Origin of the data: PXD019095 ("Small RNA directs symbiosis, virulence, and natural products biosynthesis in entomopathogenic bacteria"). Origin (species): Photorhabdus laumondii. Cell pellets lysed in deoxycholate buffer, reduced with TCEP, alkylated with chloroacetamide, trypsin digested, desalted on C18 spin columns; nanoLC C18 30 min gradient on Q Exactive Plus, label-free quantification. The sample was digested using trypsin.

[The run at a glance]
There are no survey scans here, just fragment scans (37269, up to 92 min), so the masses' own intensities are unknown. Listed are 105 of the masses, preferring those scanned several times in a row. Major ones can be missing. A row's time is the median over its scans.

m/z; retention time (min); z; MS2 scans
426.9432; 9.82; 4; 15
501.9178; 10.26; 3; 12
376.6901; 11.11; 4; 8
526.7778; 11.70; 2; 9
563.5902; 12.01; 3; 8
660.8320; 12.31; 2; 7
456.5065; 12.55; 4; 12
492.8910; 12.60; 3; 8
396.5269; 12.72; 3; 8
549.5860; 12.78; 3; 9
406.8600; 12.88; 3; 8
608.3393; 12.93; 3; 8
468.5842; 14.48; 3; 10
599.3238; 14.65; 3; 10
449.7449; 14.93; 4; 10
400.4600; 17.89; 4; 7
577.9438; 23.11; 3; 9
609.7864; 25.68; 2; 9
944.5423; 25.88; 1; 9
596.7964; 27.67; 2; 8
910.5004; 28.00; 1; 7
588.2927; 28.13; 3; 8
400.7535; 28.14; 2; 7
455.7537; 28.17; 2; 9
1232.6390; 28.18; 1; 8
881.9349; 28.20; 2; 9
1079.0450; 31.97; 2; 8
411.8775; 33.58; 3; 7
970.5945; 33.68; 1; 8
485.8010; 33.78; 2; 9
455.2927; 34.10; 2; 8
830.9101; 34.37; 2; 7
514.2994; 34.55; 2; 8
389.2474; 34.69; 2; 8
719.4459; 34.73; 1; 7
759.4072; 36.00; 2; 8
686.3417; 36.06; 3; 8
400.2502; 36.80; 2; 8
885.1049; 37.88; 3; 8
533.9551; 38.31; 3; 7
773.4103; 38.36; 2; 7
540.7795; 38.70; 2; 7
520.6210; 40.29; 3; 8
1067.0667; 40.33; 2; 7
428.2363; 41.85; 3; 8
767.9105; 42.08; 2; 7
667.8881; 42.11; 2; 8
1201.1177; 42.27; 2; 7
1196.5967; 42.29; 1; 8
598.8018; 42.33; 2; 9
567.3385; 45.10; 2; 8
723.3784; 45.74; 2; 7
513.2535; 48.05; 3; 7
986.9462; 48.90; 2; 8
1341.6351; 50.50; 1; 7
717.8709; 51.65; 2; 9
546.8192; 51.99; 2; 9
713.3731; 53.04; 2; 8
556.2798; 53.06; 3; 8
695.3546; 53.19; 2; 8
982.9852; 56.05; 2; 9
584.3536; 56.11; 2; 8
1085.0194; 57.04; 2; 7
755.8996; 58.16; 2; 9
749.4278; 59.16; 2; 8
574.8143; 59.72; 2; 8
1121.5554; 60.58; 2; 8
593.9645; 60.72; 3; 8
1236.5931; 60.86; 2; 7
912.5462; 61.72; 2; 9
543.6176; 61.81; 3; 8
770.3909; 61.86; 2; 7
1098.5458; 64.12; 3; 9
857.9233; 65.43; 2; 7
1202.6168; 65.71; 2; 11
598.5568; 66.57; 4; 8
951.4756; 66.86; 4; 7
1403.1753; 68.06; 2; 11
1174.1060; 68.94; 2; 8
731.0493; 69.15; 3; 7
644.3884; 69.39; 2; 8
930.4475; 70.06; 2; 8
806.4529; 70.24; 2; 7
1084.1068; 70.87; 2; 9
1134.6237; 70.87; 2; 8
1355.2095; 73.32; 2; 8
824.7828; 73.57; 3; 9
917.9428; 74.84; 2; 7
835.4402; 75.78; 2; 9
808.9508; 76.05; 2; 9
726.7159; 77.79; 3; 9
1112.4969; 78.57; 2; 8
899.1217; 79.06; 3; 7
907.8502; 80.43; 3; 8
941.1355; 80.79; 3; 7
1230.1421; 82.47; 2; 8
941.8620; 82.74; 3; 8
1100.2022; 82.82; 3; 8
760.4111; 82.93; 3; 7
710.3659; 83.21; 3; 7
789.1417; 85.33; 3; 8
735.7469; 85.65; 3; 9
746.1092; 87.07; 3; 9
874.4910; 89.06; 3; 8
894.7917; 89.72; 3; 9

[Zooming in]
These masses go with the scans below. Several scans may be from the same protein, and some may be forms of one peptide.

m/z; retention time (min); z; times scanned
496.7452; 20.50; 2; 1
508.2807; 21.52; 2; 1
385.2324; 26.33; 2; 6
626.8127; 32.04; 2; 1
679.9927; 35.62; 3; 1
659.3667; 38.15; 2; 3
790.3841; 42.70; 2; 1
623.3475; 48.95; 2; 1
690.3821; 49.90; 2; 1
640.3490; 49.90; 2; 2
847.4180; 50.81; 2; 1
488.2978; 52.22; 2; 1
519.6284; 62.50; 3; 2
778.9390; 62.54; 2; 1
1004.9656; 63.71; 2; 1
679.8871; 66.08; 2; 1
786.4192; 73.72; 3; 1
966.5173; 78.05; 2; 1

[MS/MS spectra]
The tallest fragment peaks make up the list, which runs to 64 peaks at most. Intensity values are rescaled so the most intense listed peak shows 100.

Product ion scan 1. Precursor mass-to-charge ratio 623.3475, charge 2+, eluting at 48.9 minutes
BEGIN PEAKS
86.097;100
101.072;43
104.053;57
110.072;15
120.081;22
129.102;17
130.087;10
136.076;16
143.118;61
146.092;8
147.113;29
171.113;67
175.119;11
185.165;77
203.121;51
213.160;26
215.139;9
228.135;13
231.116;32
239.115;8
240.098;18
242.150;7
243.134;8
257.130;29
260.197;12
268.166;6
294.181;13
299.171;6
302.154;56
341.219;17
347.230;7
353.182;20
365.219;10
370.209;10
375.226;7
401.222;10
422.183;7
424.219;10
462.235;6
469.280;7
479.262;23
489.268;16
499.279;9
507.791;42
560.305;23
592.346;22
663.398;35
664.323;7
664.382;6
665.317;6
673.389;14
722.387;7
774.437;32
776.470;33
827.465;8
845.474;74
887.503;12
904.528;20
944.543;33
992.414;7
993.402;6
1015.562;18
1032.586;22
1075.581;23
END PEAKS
Annotation: immonium L/I at 86.097, immonium M at 104.053, y1-H2O at 129.102, y1-NH3 at 130.087, a2 at 143.118, y1 at 147.113, b2 at 171.113, int VM-CO at 203.121, int TL at 215.139, int VM at 231.116, y2 at 260.197, int LAN at 299.171, b3 at 302.154, y3 at 375.226, b4 at 401.222, y4 at 489.268, y5 at 560.305, y6 at 673.389, y7 at 774.437, y8-H2O at 827.465, y8 at 845.474, y9 at 944.543, y10 at 1075.581
Top hit: AVMVATLANDLK
Estimated probability: 99%
Not ruled out: -
Looks chimeric with: LVQQLALNAFK (2+, m/z 622.87): b2 at 213.160, y2 at 294.181, b3 at 341.219, y3 at 365.219, b4 at 469.280, y4 at 479.262, y5 at 592.346, y7 at 776.470, y8 at 904.528, y9 at 1032.586

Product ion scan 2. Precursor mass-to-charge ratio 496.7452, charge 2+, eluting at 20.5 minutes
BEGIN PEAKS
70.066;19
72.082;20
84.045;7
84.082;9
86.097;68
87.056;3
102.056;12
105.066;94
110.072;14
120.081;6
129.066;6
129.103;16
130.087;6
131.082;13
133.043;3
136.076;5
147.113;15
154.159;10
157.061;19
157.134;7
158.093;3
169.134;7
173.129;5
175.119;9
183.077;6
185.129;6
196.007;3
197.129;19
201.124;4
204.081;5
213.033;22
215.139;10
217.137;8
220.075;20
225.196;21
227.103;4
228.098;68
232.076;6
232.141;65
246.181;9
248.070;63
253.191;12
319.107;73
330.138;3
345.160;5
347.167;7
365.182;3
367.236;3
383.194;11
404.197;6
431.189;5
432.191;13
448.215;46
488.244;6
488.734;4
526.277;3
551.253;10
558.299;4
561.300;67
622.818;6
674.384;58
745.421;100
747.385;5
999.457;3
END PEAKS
Annotation: immonium L/I at 86.097, immonium C(cam) at 133.043, int AL-CO at 157.134, y1-NH3 at 158.093, y1 at 175.119, int AL at 185.129, int IT-H2O at 197.129, int C[+57.0215]A-CO at 204.081, int IT at 215.139, a2 at 220.075, int C[+57.0215]A at 232.076, y2 at 232.141, b2 at 248.070, b3 at 319.107, y3-NH3 at 330.138, int C[+57.0215]AL at 345.160, y3 at 347.167, a4 at 404.197, y4-NH3 at 431.189, b4 at 432.191, y4 at 448.215, y5 at 561.300, y6 at 674.384, y7 at 745.421
Top hit: SC[+57.0215]ALITDGR
Estimated probability: 99%
Not ruled out: -

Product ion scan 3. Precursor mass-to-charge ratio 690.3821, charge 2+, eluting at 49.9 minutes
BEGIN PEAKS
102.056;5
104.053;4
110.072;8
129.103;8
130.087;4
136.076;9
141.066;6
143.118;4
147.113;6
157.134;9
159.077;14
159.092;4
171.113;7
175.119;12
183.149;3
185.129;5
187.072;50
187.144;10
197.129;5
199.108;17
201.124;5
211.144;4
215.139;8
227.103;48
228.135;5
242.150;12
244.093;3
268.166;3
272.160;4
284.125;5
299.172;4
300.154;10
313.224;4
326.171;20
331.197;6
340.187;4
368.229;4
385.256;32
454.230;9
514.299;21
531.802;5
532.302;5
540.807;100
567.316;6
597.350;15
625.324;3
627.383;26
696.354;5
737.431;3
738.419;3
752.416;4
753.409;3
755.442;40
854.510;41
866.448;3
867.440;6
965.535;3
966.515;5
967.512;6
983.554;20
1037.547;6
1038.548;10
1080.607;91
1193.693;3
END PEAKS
Annotation: immonium E at 102.056, a2 at 159.077, y1 at 175.119, int LP-CO at 183.149, b2 at 187.072, int PE-CO at 199.108, int LP at 211.144, int PE at 227.103, int VQ at 228.135, int QL at 242.150, a3 at 272.160, b3 at 300.154, int PEV at 326.171, int ELP at 340.187, y3-NH3 at 368.229, y3 at 385.256, int PEVQ at 454.230, y4 at 514.299, y9-H2O(2+) at 531.802, y9-H2O(2+)+i at 532.302, y9(2+) at 540.807, int PEVQL at 567.316, y10(2+) at 597.350, b6 at 625.324, y5 at 627.383, int PEVQLE at 696.354, y6-H2O at 737.431, y6-NH3 at 738.419, y6 at 755.442, y7 at 854.510, y8-H2O at 965.535, y8 at 983.554, y9 at 1080.607, y10 at 1193.693
Top hit: GELPEVQLEPLR
Estimated probability: 99%
Not ruled out: -

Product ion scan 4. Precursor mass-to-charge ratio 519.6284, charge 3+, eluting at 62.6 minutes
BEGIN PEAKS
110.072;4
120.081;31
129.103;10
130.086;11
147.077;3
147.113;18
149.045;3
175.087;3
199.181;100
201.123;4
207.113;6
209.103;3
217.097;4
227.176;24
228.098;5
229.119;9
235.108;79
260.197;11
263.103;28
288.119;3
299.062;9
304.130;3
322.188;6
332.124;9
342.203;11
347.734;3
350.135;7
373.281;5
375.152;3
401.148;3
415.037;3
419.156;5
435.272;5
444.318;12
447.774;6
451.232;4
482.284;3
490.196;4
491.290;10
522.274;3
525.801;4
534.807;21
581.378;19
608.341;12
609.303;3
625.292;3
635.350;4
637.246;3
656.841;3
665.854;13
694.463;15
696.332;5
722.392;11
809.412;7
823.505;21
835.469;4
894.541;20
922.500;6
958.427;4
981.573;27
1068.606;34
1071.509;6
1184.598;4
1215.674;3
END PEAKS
Annotation: immonium H at 110.072, immonium F at 120.081, y1-H2O at 129.103, y1-NH3 at 130.086, y1 at 147.113, a2 at 199.181, int LD-CO at 201.123, int FS-CO at 207.113, int HA at 209.103, int FS-H2O at 217.097, b2 at 227.176, int LD at 229.119, int FS at 235.108, y2 at 260.197, int DF at 263.103, int SAE at 288.119, int IHA at 322.188, int DFS-H2O at 332.124, b3 at 342.203, y6(2+) at 347.734, int DFS at 350.135, y3 at 373.281, int SSAE at 375.152, int IHAL at 435.272, y4 at 444.318, y8(2+) at 447.774, int AEIH at 451.232, y9-H2O(2+) at 482.284, y9(2+) at 491.290, y10-H2O(2+) at 525.801, y10(2+) at 534.807, y5 at 581.378, y11(2+) at 608.341, y12(2+) at 665.854, y6 at 694.463, y13(2+) at 722.392, y7 at 823.505, y8 at 894.541, y9 at 981.573, y10 at 1068.606, b11 at 1184.598, y11 at 1215.674
Top hit: LLDFSSAEIHALLK
Estimated probability: 99%
Not ruled out: -

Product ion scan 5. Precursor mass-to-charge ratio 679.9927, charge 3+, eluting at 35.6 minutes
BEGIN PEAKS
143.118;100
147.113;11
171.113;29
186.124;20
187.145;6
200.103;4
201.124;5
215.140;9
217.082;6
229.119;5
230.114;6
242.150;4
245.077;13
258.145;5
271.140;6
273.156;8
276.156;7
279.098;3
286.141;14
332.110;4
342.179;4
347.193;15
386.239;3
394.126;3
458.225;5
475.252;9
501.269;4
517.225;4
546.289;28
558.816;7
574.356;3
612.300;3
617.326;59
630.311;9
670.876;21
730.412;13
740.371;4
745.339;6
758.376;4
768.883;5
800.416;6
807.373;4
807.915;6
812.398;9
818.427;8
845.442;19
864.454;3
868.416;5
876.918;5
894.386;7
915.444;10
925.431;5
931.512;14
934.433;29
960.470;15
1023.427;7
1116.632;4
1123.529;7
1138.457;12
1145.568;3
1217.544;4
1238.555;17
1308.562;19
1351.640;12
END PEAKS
Annotation: no ion series assigned
Top hit: unassigned

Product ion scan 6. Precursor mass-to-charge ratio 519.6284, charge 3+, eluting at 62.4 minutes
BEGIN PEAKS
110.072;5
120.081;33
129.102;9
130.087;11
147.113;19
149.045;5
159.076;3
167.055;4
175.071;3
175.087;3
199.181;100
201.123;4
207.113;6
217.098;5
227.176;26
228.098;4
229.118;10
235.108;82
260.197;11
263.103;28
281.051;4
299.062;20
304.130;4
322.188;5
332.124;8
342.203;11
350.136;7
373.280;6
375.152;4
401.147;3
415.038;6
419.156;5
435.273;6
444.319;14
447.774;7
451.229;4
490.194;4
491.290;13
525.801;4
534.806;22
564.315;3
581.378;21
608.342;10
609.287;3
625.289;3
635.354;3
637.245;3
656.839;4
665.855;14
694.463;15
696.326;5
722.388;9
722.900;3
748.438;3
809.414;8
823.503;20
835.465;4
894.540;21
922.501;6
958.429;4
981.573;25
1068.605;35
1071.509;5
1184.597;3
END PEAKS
Same precursor as scan 4 and at about the same time. Recurring here: scan 4's y8, y8(2+), y9, y9(2+), y10, y10(2+), y11(2+) and y12(2+).
Annotation: immonium H at 110.072, immonium F at 120.081, y1-H2O at 129.102, y1-NH3 at 130.087, y1 at 147.113, int SA at 159.076, int SS at 175.071, a2 at 199.181, int LD-CO at 201.123, int FS-CO at 207.113, int FS-H2O at 217.098, b2 at 227.176, int LD at 229.118, int FS at 235.108, y2 at 260.197, int DF at 263.103, int IHA at 322.188, int DFS-H2O at 332.124, b3 at 342.203, int DFS at 350.136, y3 at 373.280, int SSAE at 375.152, int IHAL at 435.273, y4 at 444.319, y8(2+) at 447.774, int AEIH at 451.229, y9(2+) at 491.290, y10-H2O(2+) at 525.801, y10(2+) at 534.806, y5 at 581.378, y11(2+) at 608.342, y12(2+) at 665.855, y6 at 694.463, y7 at 823.503, y8 at 894.540, y9 at 981.573, y10 at 1068.605, b11 at 1184.597
Top hit: LLDFSSAEIHALLK
Estimated probability: 99%
Not ruled out: -

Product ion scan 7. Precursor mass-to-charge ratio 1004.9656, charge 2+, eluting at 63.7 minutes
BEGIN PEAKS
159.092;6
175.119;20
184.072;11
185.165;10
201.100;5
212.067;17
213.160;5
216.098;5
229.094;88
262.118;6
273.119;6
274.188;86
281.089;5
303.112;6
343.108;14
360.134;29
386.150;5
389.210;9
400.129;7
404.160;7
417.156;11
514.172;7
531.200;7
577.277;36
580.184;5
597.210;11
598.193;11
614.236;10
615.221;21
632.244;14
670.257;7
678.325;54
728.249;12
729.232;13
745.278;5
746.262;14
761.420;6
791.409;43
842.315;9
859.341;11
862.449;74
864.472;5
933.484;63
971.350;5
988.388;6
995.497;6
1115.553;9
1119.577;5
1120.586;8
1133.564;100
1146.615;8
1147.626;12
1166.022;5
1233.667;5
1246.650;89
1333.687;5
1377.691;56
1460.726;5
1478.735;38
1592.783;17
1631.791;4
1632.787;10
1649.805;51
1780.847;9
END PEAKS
Annotation: y1 at 175.119, a2 at 201.100, b2-NH3 at 212.067, int NT at 216.098, b2 at 229.094, int GNT at 273.119, y2 at 274.188, int NMG at 303.112, b3-NH3 at 343.108, b3 at 360.134, b4-NH3 at 400.129, int MGNT at 404.160, b4 at 417.156, b5-NH3 at 514.172, b5 at 531.200, y5 at 577.277, b6-H2O at 614.236, b6-NH3 at 615.221, b6 at 632.244, y6 at 678.325, b7-H2O at 745.278, b7-NH3 at 746.262, y7 at 791.409, b8-NH3 at 859.341, y8 at 862.449, y9 at 933.484, b9-NH3 at 988.388, y11-H2O at 1115.553, y11 at 1133.564, y12 at 1246.650, y13 at 1377.691, y14-H2O at 1460.726, y14 at 1478.735, y15 at 1592.783, y16-H2O at 1631.791, y16-NH3 at 1632.787, y16 at 1649.805, y17 at 1780.847
Top hit: NNMGNTMLEAAALTGMDVR
Estimated probability: 99%
Not ruled out: -

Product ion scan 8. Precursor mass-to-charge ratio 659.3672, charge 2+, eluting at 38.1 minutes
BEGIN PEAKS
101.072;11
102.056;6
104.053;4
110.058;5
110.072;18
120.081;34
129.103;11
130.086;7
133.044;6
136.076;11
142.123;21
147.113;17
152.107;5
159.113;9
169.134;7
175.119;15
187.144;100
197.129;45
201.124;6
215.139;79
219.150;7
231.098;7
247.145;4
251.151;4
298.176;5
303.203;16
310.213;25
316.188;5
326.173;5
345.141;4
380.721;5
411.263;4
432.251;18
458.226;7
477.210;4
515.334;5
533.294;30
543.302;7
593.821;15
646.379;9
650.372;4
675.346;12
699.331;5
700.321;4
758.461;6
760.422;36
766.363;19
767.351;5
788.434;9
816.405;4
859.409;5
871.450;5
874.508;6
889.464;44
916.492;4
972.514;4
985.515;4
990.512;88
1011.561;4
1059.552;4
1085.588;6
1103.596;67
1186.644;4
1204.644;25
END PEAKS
Annotation: immonium E at 102.056, y1-H2O at 129.103, y1-NH3 at 130.086, y1 at 147.113, a2 at 187.144, b2-H2O at 197.129, b2 at 215.139, int TE at 231.098, int TLT-H2O at 298.176, y3 at 303.203, b3-H2O at 310.213, int TLT at 316.188, int TEN at 345.141, b4-H2O at 411.263, y4 at 432.251, int LTEN at 458.226, y5 at 533.294, y10-H2O(2+) at 543.302, y11-H2O(2+) at 593.821, y6 at 646.379, y7 at 760.422, y8-H2O at 871.450, y8 at 889.464, y9 at 990.512, y10-H2O at 1085.588, y10 at 1103.596, y11-H2O at 1186.644, y11 at 1204.644
Top hit: ITLTENITEGVK
Estimated probability: 99%
Not ruled out: -

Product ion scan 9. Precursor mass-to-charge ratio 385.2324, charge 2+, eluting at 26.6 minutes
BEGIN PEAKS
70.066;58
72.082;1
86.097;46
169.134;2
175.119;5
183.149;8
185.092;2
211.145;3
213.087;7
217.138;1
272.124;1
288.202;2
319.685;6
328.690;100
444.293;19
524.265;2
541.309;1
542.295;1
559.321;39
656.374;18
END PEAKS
Annotation: immonium V at 72.082, immonium L/I at 86.097, y1 at 175.119, y2 at 288.202
Top hit: [-17.0265]-QVSLALR
Estimated probability: 60%
Not ruled out: -

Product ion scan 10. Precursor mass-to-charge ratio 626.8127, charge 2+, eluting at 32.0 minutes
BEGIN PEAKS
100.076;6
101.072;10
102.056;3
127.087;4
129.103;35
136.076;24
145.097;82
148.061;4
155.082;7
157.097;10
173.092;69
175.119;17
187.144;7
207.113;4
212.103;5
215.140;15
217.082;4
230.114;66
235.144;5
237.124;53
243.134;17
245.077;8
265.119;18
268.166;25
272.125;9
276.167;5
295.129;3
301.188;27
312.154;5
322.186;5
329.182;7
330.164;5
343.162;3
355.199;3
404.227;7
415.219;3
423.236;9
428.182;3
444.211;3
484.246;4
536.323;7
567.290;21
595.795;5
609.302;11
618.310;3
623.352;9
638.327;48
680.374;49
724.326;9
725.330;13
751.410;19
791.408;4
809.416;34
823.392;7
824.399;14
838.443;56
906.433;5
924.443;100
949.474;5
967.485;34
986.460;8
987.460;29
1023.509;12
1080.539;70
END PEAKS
Annotation: immonium E at 102.056, int GV-CO at 129.103, a2 at 145.097, b2-H2O at 155.082, int GV at 157.097, b2 at 173.092, y1 at 175.119, int LT-CO at 187.144, b3-H2O at 212.103, int LT at 215.140, int DE-CO at 217.082, b3 at 230.114, int DE at 245.077, int GVD at 272.125, a4 at 301.188, y2 at 322.186, b4 at 329.182, int AGVD at 343.162, y3 at 423.236, b5 at 444.211, y4 at 536.323, y11-H2O(2+) at 567.290, y5 at 623.352, y6 at 680.374, y7-H2O at 791.408, y7 at 809.416, y8-H2O at 906.433, y8 at 924.443, y9 at 1023.509, y10 at 1080.539
Top hit: TAGVDEGSLTFR
Estimated probability: 99%
Not ruled out: -
Looks chimeric with: ATLESIAYQTR (2+, m/z 626.83): y2 at 276.167, y3 at 404.227, b4 at 415.219, y5 at 638.327, y6 at 751.410, y7 at 838.443, y8 at 967.485

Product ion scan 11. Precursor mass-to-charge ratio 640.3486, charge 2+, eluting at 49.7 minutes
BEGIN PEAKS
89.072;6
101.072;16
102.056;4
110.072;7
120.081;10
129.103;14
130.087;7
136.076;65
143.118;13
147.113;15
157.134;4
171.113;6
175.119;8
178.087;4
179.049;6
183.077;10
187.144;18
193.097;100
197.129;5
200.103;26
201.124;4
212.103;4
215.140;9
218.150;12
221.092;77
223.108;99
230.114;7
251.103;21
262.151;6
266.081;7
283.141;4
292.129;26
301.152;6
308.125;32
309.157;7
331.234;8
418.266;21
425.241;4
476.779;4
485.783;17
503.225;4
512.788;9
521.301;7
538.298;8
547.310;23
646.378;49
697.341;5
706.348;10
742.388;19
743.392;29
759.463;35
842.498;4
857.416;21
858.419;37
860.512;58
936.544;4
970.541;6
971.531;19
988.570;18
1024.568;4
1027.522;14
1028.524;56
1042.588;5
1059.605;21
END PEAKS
Annotation: immonium Q at 101.072, immonium E at 102.056, y1-H2O at 129.103, y1-NH3 at 130.087, immonium Y at 136.076, y1 at 147.113, int TI-CO at 187.144, a2 at 193.097, int TI-H2O at 197.129, int AQ at 200.103, y2-NH3 at 201.124, int QT-H2O at 212.103, int TI at 215.140, y2 at 218.150, b2 at 221.092, int QT at 230.114, int AQT-H2O at 283.141, b3 at 292.129, int AQT at 301.152, y3 at 331.234, y4 at 418.266, y9-H2O(2+) at 485.783, b5-H2O at 503.225, y10-H2O(2+) at 521.301, y5 at 547.310, y6 at 646.378, y7 at 759.463, y8-H2O at 842.498, y8 at 860.512, y9 at 988.570, y10-NH3 at 1042.588, y10 at 1059.605
Top hit: GYAQTIVESLAK
Estimated probability: 99%
Not ruled out: -
Looks chimeric with: SYGLDGFYISR (2+, m/z 639.31): y1 at 175.119, b2 at 251.103, y2 at 262.151, b3 at 308.125, y4 at 538.298, y6 at 742.388, y7 at 857.416, y9 at 1027.522

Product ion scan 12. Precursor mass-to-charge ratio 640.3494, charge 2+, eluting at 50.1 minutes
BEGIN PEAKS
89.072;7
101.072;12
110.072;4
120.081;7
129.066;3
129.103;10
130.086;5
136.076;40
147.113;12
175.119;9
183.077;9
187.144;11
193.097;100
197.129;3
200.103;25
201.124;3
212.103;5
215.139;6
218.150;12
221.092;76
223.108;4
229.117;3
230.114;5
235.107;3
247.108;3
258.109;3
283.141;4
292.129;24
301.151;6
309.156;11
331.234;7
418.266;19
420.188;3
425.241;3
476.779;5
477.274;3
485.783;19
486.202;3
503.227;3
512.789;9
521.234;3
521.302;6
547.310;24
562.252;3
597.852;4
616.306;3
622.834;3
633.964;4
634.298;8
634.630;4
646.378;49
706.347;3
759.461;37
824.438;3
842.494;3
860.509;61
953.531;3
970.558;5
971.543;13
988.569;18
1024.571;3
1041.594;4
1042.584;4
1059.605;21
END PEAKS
Same precursor as scan 11 and at about the same time. The peaks in common include that scan's y3, y4, y5, y6, y7, y8, y9 and y10.
Annotation: immonium Q at 101.072, y1-H2O at 129.103, y1-NH3 at 130.086, immonium Y at 136.076, y1 at 147.113, int TI-CO at 187.144, a2 at 193.097, int TI-H2O at 197.129, int AQ at 200.103, y2-NH3 at 201.124, int QT-H2O at 212.103, int TI at 215.139, y2 at 218.150, b2 at 221.092, int VE at 229.117, int QT at 230.114, int YA at 235.107, int AQT-H2O at 283.141, b3 at 292.129, int AQT at 301.151, y3 at 331.234, y4 at 418.266, b4 at 420.188, y9-H2O(2+) at 485.783, b5-H2O at 503.227, b5 at 521.234, y10-H2O(2+) at 521.302, y5 at 547.310, b6-H2O at 616.306, y6 at 646.378, y7 at 759.461, y8-H2O at 842.494, y8 at 860.509, y9-H2O at 970.558, y9-NH3 at 971.543, y9 at 988.569, y10-H2O at 1041.594, y10-NH3 at 1042.584, y10 at 1059.605
Top hit: GYAQTIVESLAK
Estimated probability: 99%
Not ruled out: -

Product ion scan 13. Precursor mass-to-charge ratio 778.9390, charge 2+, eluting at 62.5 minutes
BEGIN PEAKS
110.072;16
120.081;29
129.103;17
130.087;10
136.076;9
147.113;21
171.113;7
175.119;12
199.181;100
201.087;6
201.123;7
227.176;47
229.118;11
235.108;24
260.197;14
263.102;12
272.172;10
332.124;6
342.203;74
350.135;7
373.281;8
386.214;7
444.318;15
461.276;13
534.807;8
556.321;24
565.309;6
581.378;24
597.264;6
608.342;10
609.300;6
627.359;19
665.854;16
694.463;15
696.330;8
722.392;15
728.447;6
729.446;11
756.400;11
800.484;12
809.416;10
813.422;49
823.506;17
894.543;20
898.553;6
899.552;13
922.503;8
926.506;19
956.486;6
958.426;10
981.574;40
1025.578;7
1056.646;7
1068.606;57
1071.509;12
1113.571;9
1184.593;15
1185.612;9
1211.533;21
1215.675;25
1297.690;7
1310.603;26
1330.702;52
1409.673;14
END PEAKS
The same neutral mass as scan 4, in a different charge state and at about the same time. Recurring here: that scan's y8, y9, y10, y10(2+), y11, y11(2+), y12(2+) and y13(2+).
Annotation: immonium H at 110.072, immonium F at 120.081, y1-H2O at 129.103, y1-NH3 at 130.087, y1 at 147.113, a2 at 199.181, int AE at 201.087, int LD-CO at 201.123, b2 at 227.176, int LD at 229.118, int FS at 235.108, y2 at 260.197, int DF at 263.102, int DFS-H2O at 332.124, b3 at 342.203, int DFS at 350.135, y3 at 373.281, y4 at 444.318, y10(2+) at 534.807, y5 at 581.378, y11(2+) at 608.342, y12(2+) at 665.854, y6 at 694.463, y13(2+) at 722.392, y7 at 823.506, y8 at 894.543, y9 at 981.574, y10 at 1068.606, b11 at 1184.593, b11+i at 1185.612, y11 at 1215.675, b12 at 1297.690, y12 at 1330.702
Top hit: LLDFSSAEIHALLK
Estimated probability: 99%
Not ruled out: -

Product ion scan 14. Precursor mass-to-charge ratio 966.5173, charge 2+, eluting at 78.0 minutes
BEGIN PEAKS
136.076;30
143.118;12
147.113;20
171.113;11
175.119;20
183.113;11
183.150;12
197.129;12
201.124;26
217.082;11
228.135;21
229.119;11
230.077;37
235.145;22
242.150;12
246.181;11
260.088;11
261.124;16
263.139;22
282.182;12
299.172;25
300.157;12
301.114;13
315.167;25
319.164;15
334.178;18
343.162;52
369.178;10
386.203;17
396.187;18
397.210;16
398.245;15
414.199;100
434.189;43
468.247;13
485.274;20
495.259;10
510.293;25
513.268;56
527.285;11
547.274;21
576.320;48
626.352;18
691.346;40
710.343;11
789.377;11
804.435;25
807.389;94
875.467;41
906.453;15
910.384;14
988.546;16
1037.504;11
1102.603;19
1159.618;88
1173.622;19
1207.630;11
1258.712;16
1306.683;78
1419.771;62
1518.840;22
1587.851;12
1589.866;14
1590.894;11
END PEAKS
Annotation: int GL-CO at 143.118, y1 at 147.113, int GL at 171.113, int ID-CO at 201.124, int NL at 228.135, int ID at 229.119, b3 at 230.077, int GLA at 242.150, y2 at 246.181, int NLA at 299.172, int AID at 300.157, a4 at 315.167, b4 at 343.162, a5 at 386.203, b5-H2O at 396.187, b5 at 414.199, a6 at 485.274, b6-H2O at 495.259, b6 at 513.268, y5 at 576.320, b7 at 626.352, y6 at 691.346, y7 at 804.435, y8 at 875.467, y9 at 988.546, y10 at 1102.603, y11 at 1159.618, y12 at 1306.683, y13 at 1419.771, y14 at 1518.840, y15 at 1589.866, y15+i at 1590.894
Top hit: DGGLAVLFGNLAIDGC[+57.0215]IVK
Estimated probability: 99%
Not ruled out: -

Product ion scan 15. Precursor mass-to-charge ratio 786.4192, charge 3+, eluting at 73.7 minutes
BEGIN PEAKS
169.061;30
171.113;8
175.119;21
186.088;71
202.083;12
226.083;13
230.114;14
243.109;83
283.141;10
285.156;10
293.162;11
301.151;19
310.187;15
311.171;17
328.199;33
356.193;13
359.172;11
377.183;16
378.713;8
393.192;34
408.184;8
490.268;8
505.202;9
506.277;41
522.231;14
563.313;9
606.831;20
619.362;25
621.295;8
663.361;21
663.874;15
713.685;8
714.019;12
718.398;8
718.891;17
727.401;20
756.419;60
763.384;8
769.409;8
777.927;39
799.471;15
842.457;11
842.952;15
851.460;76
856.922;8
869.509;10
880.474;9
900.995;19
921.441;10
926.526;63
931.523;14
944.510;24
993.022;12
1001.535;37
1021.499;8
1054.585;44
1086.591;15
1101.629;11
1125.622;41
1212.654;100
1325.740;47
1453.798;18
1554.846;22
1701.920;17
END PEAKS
Annotation: b2-NH3 at 169.061, int GI at 171.113, y1 at 175.119, b2 at 186.088, int NS at 202.083, b3-NH3 at 226.083, int TQ at 230.114, b3 at 243.109, int NSV-H2O at 283.141, int GIN at 285.156, int NSV at 301.151, y5(2+) at 310.187, a4 at 328.199, b4 at 356.193, int FTQ-H2O at 359.172, int FTQ at 377.183, y6(2+) at 378.713, y3 at 393.192, int FTQL at 490.268, y4 at 506.277, y10(2+) at 563.313, y11(2+) at 606.831, y5 at 619.362, y13-H2O(2+) at 718.398, y13-NH3(2+) at 718.891, y13(2+) at 727.401, y6 at 756.419, y14-NH3(2+) at 769.409, y14(2+) at 777.927, y15-H2O(2+) at 842.457, y15-NH3(2+) at 842.952, y15(2+) at 851.460, y7 at 869.509, y16(2+) at 900.995, y8 at 926.526, y17(2+) at 944.510, y18-NH3(2+) at 993.022, y18(2+) at 1001.535, y9 at 1054.585, y20(2+) at 1086.591, y10 at 1125.622, y11 at 1212.654, y12 at 1325.740, y13 at 1453.798, y14 at 1554.846, y15 at 1701.920
Top hit: GQGINSVFTQLSAQGIHILSMR
Estimated probability: 99%
Not ruled out: -

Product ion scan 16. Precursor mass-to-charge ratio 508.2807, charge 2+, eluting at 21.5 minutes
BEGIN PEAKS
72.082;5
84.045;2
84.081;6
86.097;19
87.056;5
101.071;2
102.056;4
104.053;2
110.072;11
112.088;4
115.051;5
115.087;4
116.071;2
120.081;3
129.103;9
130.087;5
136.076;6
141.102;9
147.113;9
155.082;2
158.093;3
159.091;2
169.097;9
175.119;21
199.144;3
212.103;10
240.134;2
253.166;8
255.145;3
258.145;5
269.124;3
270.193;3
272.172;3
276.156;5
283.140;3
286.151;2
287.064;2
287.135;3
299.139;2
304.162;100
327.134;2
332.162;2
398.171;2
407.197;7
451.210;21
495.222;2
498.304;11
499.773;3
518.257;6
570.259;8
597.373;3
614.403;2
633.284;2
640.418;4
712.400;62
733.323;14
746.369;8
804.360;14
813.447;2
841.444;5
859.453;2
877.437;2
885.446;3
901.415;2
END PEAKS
Annotation: immonium V at 72.082, immonium E-H2O at 84.045, immonium L/I at 86.097, immonium E at 102.056, immonium R-NH3 at 112.088, y1-NH3 at 158.093, y1 at 175.119, b2-NH3 at 253.166, b2 at 270.193, y2-H2O at 286.151, y2-NH3 at 287.135, y2 at 304.162, b4 at 498.304, precursor-NH3(2+) at 499.773, y4 at 518.257, b5 at 597.373, y5 at 633.284, b6 at 712.400, y6 at 746.369, a7 at 813.447, b7 at 841.444, y7-NH3 at 885.446
Top hit: IRLDVDER
Estimated probability: 99%
Not ruled out: -

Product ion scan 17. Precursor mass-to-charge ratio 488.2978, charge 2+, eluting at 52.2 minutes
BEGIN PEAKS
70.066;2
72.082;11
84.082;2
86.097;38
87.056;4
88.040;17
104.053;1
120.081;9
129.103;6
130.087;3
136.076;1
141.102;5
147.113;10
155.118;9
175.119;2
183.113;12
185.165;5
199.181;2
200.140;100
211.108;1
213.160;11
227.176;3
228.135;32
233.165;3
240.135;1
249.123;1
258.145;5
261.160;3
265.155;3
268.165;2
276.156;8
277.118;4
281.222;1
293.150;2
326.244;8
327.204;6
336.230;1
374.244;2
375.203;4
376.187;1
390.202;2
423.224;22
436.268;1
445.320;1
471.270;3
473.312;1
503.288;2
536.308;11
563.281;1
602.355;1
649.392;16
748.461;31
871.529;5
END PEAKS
Annotation: immonium V at 72.082, immonium K-NH3 at 84.082, immonium L/I at 86.097, a1 at 87.056, immonium F at 120.081, y1-H2O at 129.103, y1-NH3 at 130.087, y1 at 147.113, int IV-CO at 185.165, int LI-CO at 199.181, a2 at 200.140, b2-NH3 at 211.108, int IV at 213.160, int LI at 227.176, b2 at 228.135, int IF-CO at 233.165, int FE-CO at 249.123, y2-H2O at 258.145, int IF at 261.160, y2 at 276.156, int FE at 277.118, int IVL at 326.244, b3 at 327.204, int LIF at 374.244, int IFE at 390.202, y3 at 423.224, int VLIF at 473.312, int LIFE at 503.288, y4 at 536.308, y5 at 649.392, y6 at 748.461
Top hit: NIVLIFEK
Estimated probability: 99%
Not ruled out: -

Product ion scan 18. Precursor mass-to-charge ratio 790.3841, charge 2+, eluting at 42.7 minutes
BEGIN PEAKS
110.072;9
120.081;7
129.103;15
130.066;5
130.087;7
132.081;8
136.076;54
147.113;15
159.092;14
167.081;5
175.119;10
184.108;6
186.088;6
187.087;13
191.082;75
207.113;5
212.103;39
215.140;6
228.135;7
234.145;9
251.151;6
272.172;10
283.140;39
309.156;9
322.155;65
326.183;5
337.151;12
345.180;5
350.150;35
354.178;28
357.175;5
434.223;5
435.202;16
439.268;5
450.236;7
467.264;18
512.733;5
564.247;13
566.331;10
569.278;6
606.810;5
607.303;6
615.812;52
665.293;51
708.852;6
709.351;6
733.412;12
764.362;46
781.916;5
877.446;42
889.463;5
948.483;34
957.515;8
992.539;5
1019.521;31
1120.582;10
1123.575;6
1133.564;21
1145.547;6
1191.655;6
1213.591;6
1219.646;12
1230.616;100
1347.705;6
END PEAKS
Annotation: y1-H2O at 129.103, y1-NH3 at 130.087, immonium Y at 136.076, y1 at 147.113, immonium W at 159.092, int PN-CO at 184.108, int NA at 186.088, int PN at 212.103, int PNA at 283.140, a2 at 322.155, b2 at 350.150, int PNAA at 354.178, y3 at 435.202, int PNAAL at 467.264, y4 at 564.247, int PNAALV at 566.331, y11-H2O(2+) at 606.810, y11-NH3(2+) at 607.303, y11(2+) at 615.812, y5 at 665.293, y12(2+) at 708.852, y12(2+)+i at 709.351, y6 at 764.362, y7 at 877.446, y8 at 948.483, y9 at 1019.521, y10 at 1133.564, y11-NH3 at 1213.591, y11 at 1230.616
Top hit: YWPNAALVTEC[+57.0215]QK
Estimated probability: 99%
Not ruled out: -

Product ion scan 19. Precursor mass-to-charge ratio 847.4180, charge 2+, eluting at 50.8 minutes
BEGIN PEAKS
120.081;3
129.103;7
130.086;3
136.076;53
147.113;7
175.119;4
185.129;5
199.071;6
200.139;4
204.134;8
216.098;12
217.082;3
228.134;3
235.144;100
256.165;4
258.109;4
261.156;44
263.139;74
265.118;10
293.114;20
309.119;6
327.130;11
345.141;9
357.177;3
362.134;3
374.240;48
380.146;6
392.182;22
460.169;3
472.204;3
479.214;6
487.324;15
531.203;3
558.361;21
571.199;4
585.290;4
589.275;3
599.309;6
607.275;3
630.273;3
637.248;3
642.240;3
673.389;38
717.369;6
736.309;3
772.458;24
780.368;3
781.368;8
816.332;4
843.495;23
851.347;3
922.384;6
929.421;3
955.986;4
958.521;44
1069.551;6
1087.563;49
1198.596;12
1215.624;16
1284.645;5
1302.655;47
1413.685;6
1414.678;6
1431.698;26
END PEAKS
Annotation: y1-H2O at 129.103, y1-NH3 at 130.086, immonium Y at 136.076, y1 at 147.113, int AI at 185.129, int ES-H2O at 199.071, y2 at 204.134, int SQ at 216.098, int ES at 217.082, int LGG at 228.134, a2 at 235.144, int QE at 258.109, y3 at 261.156, b2 at 263.139, int YE-CO at 265.118, int YE at 293.114, int ESQ-H2O at 327.130, int ESQ at 345.141, int AVDA at 357.177, int YES-H2O at 362.134, y4 at 374.240, int YES at 380.146, b3 at 392.182, int SQED at 460.169, b4 at 479.214, y5 at 487.324, y6 at 558.361, y12-H2O(2+) at 599.309, b5 at 607.275, y7 at 673.389, b6 at 736.309, y8 at 772.458, y9 at 843.495, b7 at 851.347, b8 at 922.384, y10 at 958.521, y11-H2O at 1069.551, y11 at 1087.563, y12-NH3 at 1198.596, y12 at 1215.624, y13-H2O at 1284.645, y13 at 1302.655, y14-H2O at 1413.685, y14-NH3 at 1414.678, y14 at 1431.698
Top hit: VYESQEDAVDAILGGK
Estimated probability: 99%
Not ruled out: -

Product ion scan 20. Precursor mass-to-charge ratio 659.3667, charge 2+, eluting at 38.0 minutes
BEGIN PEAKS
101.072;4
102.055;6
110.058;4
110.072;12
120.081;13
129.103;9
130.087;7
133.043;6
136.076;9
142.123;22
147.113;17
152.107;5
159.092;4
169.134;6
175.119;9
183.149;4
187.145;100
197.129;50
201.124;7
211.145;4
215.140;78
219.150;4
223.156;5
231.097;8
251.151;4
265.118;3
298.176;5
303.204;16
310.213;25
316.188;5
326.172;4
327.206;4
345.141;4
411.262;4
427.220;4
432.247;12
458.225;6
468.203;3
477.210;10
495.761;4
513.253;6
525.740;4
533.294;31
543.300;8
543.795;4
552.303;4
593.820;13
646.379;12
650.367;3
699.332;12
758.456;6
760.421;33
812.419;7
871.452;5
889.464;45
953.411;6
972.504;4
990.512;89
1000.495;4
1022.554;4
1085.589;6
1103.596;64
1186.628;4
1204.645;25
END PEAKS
Same precursor as scan 8 and at about the same time. Shared peaks include scan 8's y4, y5, y6, y7, y8, y9, y10 and y11.
Annotation: immonium E at 102.055, y1-H2O at 129.103, y1-NH3 at 130.087, y1 at 147.113, a2 at 187.145, b2-H2O at 197.129, b2 at 215.140, int TE at 231.097, int TLT-H2O at 298.176, y3 at 303.204, b3-H2O at 310.213, int TLT at 316.188, int TEN at 345.141, b4-H2O at 411.262, y4 at 432.247, int LTEN at 458.225, y9(2+) at 495.761, y5 at 533.294, y10-H2O(2+) at 543.300, y10-H2O(2+)+i at 543.795, y10(2+) at 552.303, y11-H2O(2+) at 593.820, y6 at 646.379, precursor-H2O(2+) at 650.367, y7 at 760.421, y8-H2O at 871.452, y8 at 889.464, y9-H2O at 972.504, y9 at 990.512, y10-H2O at 1085.589, y10 at 1103.596, y11-H2O at 1186.628, y11 at 1204.645
Top hit: ITLTENITEGVK
Estimated probability: 99%
Not ruled out: -

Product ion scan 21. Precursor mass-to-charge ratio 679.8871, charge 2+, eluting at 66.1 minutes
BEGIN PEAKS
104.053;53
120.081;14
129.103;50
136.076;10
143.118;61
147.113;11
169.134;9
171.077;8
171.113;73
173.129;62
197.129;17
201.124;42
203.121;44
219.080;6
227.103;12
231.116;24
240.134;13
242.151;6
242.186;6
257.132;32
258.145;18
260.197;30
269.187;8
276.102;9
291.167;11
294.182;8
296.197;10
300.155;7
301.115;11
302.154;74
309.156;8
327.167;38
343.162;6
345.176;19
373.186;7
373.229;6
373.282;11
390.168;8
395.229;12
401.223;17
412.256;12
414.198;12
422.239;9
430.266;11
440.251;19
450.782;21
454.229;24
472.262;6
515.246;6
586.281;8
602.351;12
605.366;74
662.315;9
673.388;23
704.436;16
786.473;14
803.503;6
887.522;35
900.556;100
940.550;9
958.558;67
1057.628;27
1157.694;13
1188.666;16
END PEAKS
Relative to scan 1, this peptide measures about 113.08 Da heavier. Recurring here: scan 1's b2, b3 and b4. Moved by the same mass: scan 1's y1 to 260.197 (y2 here), y2 to 373.282 (y3 here), y4 to 602.351 (y5 here), y5 to 673.388 (y6 here), y6 to 786.473 (y7 here).
Annotation: immonium M at 104.053, a2 at 143.118, b2 at 171.113, y2-H2O at 242.186, y2 at 260.197, int AND at 301.115, b3 at 302.154, int NDL at 343.162, a4 at 373.229, y3 at 373.282, b4 at 401.223, int LAND at 414.198, b5 at 472.262, y5 at 602.351, y6 at 673.388, y7 at 786.473, y8 at 887.522, y9-H2O at 940.550, y9 at 958.558, y10 at 1057.628, y11 at 1188.666
Top hit: AVMVATLANDLKI
Estimated probability: 98%
Not ruled out: -
Looks chimeric with: SLGSLPVVPLTFK (2+, m/z 679.41): y1 at 147.113, b2 at 201.124, b3 at 258.145, y2 at 294.182, b4 at 345.176, y3 at 395.229, y5 at 605.366, y6 at 704.436, y7 at 803.503, y8 at 900.556, y11 at 1157.694

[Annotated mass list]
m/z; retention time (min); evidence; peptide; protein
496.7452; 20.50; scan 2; SC[+57.0215]ALITDGR; ilvD
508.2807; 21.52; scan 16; IRLDVDER; ilvD
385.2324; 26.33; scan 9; [-17.0265]-QVSLALR (uncertain); ilvD, if the peptide is right
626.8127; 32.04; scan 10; TAGVDEGSLTFR; ilvD
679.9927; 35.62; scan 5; unassigned; -
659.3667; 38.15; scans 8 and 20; ITLTENITEGVK; argI
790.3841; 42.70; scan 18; YWPNAALVTEC[+57.0215]QK; argI
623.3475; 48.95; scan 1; AVMVATLANDLK; argI
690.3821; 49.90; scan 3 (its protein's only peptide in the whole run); GELPEVQLEPLR; Amino acid permease (A0A6L9JTW5) (rests on one peptide)
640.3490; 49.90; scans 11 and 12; GYAQTIVESLAK; argI
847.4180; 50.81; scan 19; VYESQEDAVDAILGGK; ilvD
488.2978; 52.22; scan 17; NIVLIFEK; argI
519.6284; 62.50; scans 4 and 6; LLDFSSAEIHALLK; argI
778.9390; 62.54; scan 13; LLDFSSAEIHALLK; argI
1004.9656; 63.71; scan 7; NNMGNTMLEAAALTGMDVR; argI
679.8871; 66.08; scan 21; AVMVATLANDLKI; argI
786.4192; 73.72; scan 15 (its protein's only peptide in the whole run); GQGINSVFTQLSAQGIHILSMR; ATP-binding cassette domain-containing protein (A0A6L9JTL0) (rests on one peptide)
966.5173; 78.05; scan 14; DGGLAVLFGNLAIDGC[+57.0215]IVK; ilvD

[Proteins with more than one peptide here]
- Scans 1, 4, 6, 7, 8, 11, 12, 13, 17, 18, 20 and 21: 8 peptides of Ornithine carbamoyltransferase (argI, Q7MZ18). These scans cover residues 12-25, 47-54, 108-119, 167-185, 192-204, 213-224 and 326-338 of its 338 residues.
- Scans 2, 10, 14, 16 and 19: 5 peptides of Dihydroxy-acid dehydratase (ilvD, Q7MYJ5). These scans cover residues 419-449, 454-469, 507-515 and 556-563 of its 616 residues. Scan 9 may belong here too.